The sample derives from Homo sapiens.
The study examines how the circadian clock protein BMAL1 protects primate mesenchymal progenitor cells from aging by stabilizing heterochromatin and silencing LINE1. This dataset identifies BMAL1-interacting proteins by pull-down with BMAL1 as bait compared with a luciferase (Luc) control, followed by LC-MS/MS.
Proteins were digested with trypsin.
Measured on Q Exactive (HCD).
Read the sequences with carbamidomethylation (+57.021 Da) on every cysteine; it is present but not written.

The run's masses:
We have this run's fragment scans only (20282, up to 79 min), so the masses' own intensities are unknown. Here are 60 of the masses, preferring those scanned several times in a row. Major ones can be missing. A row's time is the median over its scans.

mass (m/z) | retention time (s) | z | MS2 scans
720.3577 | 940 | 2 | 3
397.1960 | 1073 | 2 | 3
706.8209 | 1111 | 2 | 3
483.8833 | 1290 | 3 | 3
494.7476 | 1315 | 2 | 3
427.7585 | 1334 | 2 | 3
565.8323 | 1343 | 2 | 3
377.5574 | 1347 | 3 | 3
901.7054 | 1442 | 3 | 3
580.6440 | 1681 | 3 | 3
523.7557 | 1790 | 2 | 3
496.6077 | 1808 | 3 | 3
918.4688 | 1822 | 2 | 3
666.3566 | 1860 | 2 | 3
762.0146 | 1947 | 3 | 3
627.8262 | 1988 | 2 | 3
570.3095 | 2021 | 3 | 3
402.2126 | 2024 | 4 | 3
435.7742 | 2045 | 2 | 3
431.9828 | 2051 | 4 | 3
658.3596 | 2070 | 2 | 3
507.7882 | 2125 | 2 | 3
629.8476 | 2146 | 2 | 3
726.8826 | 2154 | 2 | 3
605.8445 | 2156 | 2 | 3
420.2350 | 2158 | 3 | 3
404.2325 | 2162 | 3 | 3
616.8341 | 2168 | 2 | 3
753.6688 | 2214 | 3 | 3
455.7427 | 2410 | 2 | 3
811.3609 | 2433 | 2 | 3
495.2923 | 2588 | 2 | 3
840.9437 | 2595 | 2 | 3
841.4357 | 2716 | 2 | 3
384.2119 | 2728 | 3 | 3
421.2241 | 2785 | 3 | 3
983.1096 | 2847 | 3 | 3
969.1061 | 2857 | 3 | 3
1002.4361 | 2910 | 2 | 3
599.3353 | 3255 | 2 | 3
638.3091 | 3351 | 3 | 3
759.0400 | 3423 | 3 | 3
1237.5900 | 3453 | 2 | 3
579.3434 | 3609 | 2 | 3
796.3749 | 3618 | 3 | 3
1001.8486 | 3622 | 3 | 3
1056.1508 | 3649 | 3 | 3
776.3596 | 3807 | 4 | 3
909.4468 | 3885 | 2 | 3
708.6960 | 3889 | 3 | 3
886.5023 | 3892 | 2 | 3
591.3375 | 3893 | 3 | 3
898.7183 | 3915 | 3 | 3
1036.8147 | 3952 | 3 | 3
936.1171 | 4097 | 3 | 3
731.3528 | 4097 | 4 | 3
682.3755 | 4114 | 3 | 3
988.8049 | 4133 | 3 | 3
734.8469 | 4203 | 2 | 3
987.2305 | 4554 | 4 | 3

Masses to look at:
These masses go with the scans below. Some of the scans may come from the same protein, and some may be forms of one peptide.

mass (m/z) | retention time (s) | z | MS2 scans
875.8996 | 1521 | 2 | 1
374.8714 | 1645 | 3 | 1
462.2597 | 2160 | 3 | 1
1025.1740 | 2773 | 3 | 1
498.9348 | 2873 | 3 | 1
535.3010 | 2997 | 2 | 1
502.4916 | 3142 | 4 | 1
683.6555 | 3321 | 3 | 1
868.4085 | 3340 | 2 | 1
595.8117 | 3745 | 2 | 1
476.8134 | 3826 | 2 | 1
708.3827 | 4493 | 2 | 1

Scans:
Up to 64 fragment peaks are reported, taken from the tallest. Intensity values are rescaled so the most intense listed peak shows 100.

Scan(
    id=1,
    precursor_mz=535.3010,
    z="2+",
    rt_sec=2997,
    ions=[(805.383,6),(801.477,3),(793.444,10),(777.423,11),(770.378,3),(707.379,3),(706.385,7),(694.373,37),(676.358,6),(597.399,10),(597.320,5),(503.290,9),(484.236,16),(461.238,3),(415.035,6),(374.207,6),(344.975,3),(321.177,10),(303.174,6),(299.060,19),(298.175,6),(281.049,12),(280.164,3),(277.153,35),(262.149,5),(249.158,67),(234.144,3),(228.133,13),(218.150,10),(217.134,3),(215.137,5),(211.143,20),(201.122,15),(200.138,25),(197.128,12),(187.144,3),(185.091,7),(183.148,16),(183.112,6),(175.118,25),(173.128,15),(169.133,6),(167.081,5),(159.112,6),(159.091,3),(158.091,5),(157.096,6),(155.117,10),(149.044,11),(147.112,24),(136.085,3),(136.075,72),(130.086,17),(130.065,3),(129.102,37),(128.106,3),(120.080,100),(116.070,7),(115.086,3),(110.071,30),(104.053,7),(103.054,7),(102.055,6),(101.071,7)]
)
Peak identities: 147.112 y1 +K; 234.144 y2 +S; 321.177 y3 +S; 484.236 y4 +Y; 597.320 y5 +L; 694.373 y6 +P; 793.444 y7 +V; 277.153 b2 +LY; 129.102 y1-H2O; 130.086 y1-NH3; 676.358 y6-H2O; 249.158 a2; 374.207 int. PLY; 461.238 int. PLYS; 136.075 imm(Y)
Possible sequences: {"LYVPLYSSK": "high"}

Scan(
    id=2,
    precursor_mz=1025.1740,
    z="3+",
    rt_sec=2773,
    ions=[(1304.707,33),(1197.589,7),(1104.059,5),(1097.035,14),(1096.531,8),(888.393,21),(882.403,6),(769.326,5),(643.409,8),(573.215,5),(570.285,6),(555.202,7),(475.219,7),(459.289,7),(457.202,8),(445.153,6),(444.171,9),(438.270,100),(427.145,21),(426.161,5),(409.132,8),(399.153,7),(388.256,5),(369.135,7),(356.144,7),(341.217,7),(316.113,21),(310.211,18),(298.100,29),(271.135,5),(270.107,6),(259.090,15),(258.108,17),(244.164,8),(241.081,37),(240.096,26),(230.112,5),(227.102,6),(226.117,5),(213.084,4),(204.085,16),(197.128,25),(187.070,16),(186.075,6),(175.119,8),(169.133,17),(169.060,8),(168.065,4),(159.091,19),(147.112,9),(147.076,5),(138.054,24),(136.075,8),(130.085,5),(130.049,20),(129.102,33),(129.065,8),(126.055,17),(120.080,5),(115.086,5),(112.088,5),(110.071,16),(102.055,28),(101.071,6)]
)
Peak identities: 147.112 y1 +K; 388.256 y3 +QL; 459.289 y4 +A; 643.409 y6 +LA; 1304.707 y13; 1096.531 y21++; 187.070 b2 +EG; 316.113 b3 +E; 445.153 b4 +E; 573.215 b5 +Q; 769.326 b7 +PV; 882.403 b8 +L; 129.102 y1-H2O; 130.085 y1-NH3; 169.060 b2-H2O; 298.100 b3-H2O; 427.145 b4-H2O; 555.202 b5-H2O; 102.055 a1; 310.211 int. PVL; 356.144 int. PEE; 438.270 int. QPVL; 444.171 int. GEEQ; 101.071 imm(Q); 110.071 imm(H); 1097.035 y21++ iso1
Possible sequences: {"EGEEQPVLPEETESSKPGPSAHDLAAQLK": "fairly high"}

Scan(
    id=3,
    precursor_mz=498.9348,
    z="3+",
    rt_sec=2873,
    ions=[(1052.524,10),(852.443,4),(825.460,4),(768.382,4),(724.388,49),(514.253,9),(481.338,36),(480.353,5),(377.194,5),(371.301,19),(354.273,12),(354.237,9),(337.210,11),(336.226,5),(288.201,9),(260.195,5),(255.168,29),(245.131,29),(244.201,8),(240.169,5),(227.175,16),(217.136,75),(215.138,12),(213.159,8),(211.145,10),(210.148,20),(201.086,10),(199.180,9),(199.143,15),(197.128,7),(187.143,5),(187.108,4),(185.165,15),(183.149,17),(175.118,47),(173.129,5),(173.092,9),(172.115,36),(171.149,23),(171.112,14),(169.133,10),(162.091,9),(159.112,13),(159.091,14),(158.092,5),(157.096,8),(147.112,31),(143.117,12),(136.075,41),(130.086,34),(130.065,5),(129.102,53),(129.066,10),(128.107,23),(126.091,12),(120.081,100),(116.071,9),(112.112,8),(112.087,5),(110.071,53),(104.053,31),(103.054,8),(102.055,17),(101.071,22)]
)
Peak identities: 175.118 y1 +R; 377.194 y3 +AM; 514.253 y4 +H; 724.388 y6 +PL; 852.443 y7 +Q; 1052.524 y9 +AE; 245.131 b2 +ML; 158.092 y1-NH3; 217.136 a2; 101.071 imm(Q); 102.055 imm(E); 104.053 imm(M); 110.071 imm(H); 112.087 imm(R-NH3)
Possible sequences: {"MLVVAEQPLHAMR": "high"}

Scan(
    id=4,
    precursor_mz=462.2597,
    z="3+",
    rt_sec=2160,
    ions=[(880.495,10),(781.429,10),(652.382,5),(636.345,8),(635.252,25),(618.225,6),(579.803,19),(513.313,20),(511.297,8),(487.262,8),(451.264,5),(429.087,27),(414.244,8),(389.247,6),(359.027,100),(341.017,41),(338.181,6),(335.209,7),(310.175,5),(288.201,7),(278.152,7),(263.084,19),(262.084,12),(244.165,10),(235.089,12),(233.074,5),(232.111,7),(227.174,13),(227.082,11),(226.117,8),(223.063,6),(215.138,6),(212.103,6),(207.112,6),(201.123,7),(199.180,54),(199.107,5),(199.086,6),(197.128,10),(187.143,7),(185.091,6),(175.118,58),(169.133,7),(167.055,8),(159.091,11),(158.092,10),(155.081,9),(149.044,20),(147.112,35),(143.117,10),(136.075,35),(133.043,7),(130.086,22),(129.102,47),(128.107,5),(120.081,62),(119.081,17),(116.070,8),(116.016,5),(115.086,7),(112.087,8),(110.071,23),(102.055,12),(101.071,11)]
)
Peak identities: 175.118 y1 +R; 288.201 y2 +L; 513.313 y4 +PQ; 335.209 y5++ +R; 579.803 y9++; 636.345 y10++ +L; 227.174 b2 +LL; 158.092 y1-NH3; 652.382 y5-NH3; 781.429 y6-NH3; 880.495 y7-NH3; 199.180 a2; 101.071 imm(Q); 102.055 imm(E); 112.087 imm(R-NH3); 133.043 imm(C(cam))
Possible sequences: {"LLTCVERPQLR": "fairly high"}

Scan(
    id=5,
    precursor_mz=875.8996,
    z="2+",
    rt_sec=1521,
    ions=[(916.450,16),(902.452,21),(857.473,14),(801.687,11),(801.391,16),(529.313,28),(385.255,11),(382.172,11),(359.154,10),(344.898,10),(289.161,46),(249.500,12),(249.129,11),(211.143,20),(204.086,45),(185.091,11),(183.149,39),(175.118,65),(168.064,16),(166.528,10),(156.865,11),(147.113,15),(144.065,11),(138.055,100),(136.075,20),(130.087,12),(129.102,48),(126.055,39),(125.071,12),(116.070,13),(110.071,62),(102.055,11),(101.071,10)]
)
Peak identities: no ion series assigned
Possible sequences: no peptide assigned

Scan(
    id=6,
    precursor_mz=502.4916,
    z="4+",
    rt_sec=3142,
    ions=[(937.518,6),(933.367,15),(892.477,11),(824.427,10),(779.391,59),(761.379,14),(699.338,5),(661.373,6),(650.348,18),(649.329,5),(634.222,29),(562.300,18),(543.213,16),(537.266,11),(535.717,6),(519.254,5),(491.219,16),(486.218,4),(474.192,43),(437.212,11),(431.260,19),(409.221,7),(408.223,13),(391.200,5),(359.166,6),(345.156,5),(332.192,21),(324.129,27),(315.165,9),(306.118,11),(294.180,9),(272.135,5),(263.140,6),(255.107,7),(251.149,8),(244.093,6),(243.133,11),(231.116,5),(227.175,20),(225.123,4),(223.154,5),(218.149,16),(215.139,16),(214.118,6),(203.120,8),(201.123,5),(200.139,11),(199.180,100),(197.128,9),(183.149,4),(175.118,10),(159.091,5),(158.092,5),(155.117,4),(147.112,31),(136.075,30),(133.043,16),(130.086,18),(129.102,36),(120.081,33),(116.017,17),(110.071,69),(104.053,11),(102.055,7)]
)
Peak identities: 147.112 y1 +K; 218.149 y2 +A; 332.192 y3 +N; 431.260 y4 +V; 562.300 y5 +M; 661.373 y6 +V; 824.427 y7 +Y; 937.518 y8 +L; 272.135 b2 +DR; 359.166 b3 +S; 474.192 b4 +D; 634.222 b5 +C; 933.367 b8 +LGE; 535.717 b9++ +H; 129.102 y1-H2O; 130.086 y1-NH3; 200.139 y2-H2O; 201.123 y2-NH3; 315.165 y3-NH3; 255.107 b2-NH3; 306.118 int. GEH-H2O; 324.129 int. GEH; 345.156 int. MVN; 437.212 int. LGEH; 102.055 imm(E); 104.053 imm(M); 110.071 imm(H); 133.043 imm(C(cam)); 136.075 imm(Y)
Possible sequences: {"DRSDCLGEHLYVMVNAK": "high"}
Probably co-isolated: LIEIENFK, 2+, precursor 503.28. Ions: 227.175 b2; 294.180 y2; 408.223 y3; 537.266 y4; 650.348 y5; 779.391 y6; 892.477 y7

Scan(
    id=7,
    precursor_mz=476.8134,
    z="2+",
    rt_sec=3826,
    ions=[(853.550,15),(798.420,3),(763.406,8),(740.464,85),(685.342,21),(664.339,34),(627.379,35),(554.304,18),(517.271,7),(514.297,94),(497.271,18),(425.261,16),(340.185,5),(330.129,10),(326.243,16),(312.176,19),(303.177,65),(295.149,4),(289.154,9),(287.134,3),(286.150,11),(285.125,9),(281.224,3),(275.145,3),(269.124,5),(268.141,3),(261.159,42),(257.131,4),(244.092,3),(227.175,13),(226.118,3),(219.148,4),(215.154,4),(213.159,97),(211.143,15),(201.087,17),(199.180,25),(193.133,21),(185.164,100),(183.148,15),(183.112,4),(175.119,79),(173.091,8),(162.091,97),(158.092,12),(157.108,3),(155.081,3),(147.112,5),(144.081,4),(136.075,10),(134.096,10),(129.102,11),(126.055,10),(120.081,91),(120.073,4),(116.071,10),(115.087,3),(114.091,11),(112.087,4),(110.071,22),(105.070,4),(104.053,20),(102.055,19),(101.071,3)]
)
Peak identities: 175.119 y1 +R; 514.297 y4 +PLE; 627.379 y5 +L; 740.464 y6 +L; 853.550 y7 +L; 213.159 b2 +VL; 326.243 b3 +L; 157.108 y1-H2O; 158.092 y1-NH3; 286.150 y2-H2O; 287.134 y2-NH3; 497.271 y4-NH3; 185.164 a2; 183.148 int. LP-CO; 199.180 int. LL-CO; 211.143 int. LP; 227.175 int. LL; 340.185 int. PLE; 102.055 imm(E); 112.087 imm(R-NH3)
Possible sequences: {"VLLLPLER": "fairly high"}

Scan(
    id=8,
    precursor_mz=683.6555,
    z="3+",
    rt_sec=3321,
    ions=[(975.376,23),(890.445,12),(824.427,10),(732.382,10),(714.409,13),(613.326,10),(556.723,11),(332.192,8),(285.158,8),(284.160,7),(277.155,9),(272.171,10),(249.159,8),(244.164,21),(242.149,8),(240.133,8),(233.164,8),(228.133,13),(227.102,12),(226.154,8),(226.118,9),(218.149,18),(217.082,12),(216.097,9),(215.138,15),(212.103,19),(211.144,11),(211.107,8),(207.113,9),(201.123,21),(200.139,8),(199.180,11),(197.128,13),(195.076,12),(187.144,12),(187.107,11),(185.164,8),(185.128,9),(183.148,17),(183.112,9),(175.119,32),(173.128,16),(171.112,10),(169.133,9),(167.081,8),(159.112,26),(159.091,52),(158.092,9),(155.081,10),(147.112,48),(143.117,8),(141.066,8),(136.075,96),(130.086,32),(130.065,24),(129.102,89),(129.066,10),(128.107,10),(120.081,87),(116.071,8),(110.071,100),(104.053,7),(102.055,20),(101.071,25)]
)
Peak identities: 147.112 y1 +K; 218.149 y2 +A; 332.192 y3 +N; 824.427 y7; 975.376 b8; 556.723 b9++ +H; 129.102 y1-H2O; 130.086 y1-NH3; 200.139 y2-H2O; 201.123 y2-NH3; 285.158 int. VNA; 102.055 imm(E); 104.053 imm(M); 110.071 imm(H); 136.075 imm(Y)
Possible sequences: {"(ac)-DRSDCLGEHLYVMVNAK": "very low"}

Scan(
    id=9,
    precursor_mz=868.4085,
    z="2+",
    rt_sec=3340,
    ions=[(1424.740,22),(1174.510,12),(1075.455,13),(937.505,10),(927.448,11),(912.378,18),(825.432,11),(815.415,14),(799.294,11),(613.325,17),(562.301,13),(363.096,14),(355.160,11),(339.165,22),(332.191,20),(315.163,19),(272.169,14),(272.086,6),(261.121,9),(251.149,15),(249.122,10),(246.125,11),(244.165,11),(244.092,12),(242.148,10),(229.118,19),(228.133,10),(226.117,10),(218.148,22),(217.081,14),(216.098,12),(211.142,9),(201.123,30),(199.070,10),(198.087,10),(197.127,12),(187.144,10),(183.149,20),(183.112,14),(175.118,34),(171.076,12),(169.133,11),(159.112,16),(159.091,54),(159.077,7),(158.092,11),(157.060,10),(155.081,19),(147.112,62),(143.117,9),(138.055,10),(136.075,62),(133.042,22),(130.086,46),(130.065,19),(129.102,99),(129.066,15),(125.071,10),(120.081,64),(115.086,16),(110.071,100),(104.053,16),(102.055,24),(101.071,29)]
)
Compared with scan 6, the neutral mass is about 271.13 Da lighter. The peaks in common include that scan's y1, y2, y3, y5 and y8. Shifted by that mass: that scan's b5 to 363.096 (b3 here).
Peak identities: 147.112 y1 +K; 218.148 y2 +A; 332.191 y3 +N; 562.301 y5 +MV; 937.505 y8 +LYV; 363.096 b3 +SDC; 799.294 b7; 912.378 b8 +L; 1075.455 b9 +Y; 1174.510 b10 +V; 129.102 y1-H2O; 130.086 y1-NH3; 201.123 y2-NH3; 315.163 y3-NH3; 102.055 imm(E); 104.053 imm(M); 110.071 imm(H); 133.042 imm(C(cam)); 136.075 imm(Y)
Possible sequences: {"SDCLGEHLYVMVNAK": "high"}

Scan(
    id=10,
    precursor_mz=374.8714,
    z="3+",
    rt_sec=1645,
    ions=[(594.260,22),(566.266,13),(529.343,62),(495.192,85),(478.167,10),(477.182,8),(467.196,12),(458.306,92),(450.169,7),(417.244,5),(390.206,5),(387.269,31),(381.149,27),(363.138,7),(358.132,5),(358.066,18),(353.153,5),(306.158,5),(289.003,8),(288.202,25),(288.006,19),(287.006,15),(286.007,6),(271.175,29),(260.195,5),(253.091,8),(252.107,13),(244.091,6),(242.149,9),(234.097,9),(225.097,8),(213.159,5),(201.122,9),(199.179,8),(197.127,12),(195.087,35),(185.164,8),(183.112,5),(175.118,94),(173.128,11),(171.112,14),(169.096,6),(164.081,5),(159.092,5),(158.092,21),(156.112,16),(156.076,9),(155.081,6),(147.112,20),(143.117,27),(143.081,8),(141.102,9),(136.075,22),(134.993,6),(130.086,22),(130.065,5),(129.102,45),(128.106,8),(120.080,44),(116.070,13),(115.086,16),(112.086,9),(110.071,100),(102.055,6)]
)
Peak identities: 175.118 y1 +R; 288.202 y2 +L; 387.269 y3 +V; 458.306 y4 +A; 529.343 y5 +A; 195.087 b2 +HG; 252.107 b3 +G; 381.149 b4 +E; 495.192 b5 +N; 594.260 b6 +V; 158.092 y1-NH3; 271.175 y2-NH3; 234.097 b3-H2O; 363.138 b4-H2O; 477.182 b5-H2O; 478.167 b5-NH3; 353.153 a4; 467.196 a5; 566.266 a6; 115.086 int. AA-CO; 143.081 int. AA; 143.117 int. VA-CO; 171.112 int. VA; 185.164 int. VL-CO; 213.159 int. VL; 242.149 int. VAA; 244.091 int. EN; 358.132 int. GGEN; 102.055 imm(E); 110.071 imm(H); 112.086 imm(R-NH3)
Possible sequences: {"HGGENVAAVLR": "high"}

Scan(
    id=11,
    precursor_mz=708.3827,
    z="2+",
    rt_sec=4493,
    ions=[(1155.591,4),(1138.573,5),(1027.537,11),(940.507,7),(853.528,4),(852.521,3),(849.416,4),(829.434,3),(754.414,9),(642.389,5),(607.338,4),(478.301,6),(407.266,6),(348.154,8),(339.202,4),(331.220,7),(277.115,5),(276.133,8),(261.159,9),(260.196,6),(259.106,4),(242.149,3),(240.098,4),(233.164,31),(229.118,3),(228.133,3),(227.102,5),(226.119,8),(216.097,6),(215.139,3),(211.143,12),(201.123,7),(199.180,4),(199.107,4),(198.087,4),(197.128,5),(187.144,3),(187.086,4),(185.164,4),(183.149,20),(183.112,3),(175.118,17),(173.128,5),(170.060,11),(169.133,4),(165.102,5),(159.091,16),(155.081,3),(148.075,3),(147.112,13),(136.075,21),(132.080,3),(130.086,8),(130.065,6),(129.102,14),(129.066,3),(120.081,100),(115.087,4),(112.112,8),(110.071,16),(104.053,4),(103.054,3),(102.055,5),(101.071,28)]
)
Peak identities: 147.112 y1 +K; 260.196 y2 +L; 407.266 y3 +F; 478.301 y4 +A; 607.338 y5 +E; 754.414 y6 +F; 940.507 y8 +SV; 1027.537 y9 +S; 1155.591 y10 +Q; 261.159 b2 +IF; 129.102 y1-H2O; 130.086 y1-NH3; 1138.573 b10-H2O; 233.164 a2; 348.154 int. FEA; 101.071 imm(Q); 102.055 imm(E); 120.081 imm(F)
Possible sequences: {"IFQSSVFEAFLK": "high"}

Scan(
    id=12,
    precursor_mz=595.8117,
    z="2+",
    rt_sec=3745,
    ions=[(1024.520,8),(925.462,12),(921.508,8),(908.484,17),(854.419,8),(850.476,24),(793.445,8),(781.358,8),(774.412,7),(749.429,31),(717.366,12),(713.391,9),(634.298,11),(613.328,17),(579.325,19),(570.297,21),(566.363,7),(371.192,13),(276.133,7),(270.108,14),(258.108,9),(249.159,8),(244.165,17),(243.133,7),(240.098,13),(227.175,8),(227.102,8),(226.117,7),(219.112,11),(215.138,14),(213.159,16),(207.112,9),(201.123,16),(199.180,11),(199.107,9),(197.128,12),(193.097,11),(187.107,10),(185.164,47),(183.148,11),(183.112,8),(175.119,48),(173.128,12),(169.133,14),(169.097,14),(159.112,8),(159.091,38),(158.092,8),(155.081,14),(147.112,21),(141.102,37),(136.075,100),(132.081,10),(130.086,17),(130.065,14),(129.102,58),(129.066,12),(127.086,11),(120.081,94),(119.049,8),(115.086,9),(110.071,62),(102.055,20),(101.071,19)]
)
Peak identities: 175.119 y1 +R; 579.325 y5; 749.429 y7 +GL; 850.476 y8 +T; 921.508 y9 +A; 270.108 b3 +DGP; 158.092 y1-NH3; 226.117 int. GPA; 120.081 imm(F)
Possible sequences: {"DGPATGLGSFLR": "fairly high"}

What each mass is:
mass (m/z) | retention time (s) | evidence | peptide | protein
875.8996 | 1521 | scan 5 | no label | -
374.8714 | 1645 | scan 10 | HGGENVAAVLR | ILVBL
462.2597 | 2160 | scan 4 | LLTCVERPQLR | PPP6R1
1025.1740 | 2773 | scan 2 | EGEEQPVLPEETESSKPGPSAHDLAAQLK | UBR5
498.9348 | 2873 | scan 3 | MLVVAEQPLHAMR | UBR5
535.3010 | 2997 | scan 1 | LYVPLYSSK | UBR5
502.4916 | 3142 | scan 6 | DRSDCLGEHLYVMVNAK | CLNS1A
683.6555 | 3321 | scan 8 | (ac)-DRSDCLGEHLYVMVNAK (only a guess) | CLNS1A, if the peptide is right
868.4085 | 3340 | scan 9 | SDCLGEHLYVMVNAK | CLNS1A
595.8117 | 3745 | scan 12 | DGPATGLGSFLR | POLE
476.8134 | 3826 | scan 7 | VLLLPLER | UBR5
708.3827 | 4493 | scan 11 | IFQSSVFEAFLK | POLE

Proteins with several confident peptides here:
- Scans 1, 2, 3 and 7: 4 peptides of E3 ubiquitin-protein ligase UBR5 (UBR5, O95071). These scans cover residues 296-303, 2121-2149, 2643-2655 and 2772-2780 of its 2799 residues.
- Scans 6 and 9: 2 peptides of Methylosome subunit pICln (CLNS1A, P54105). These scans cover residues 69-85 of its 237 residues. Scan 8 may belong here too.
- Scans 11 and 12: 2 peptides of DNA polymerase epsilon catalytic subunit A (POLE, Q07864). These scans cover residues 984-995 and 1309-1320 of its 2286 residues.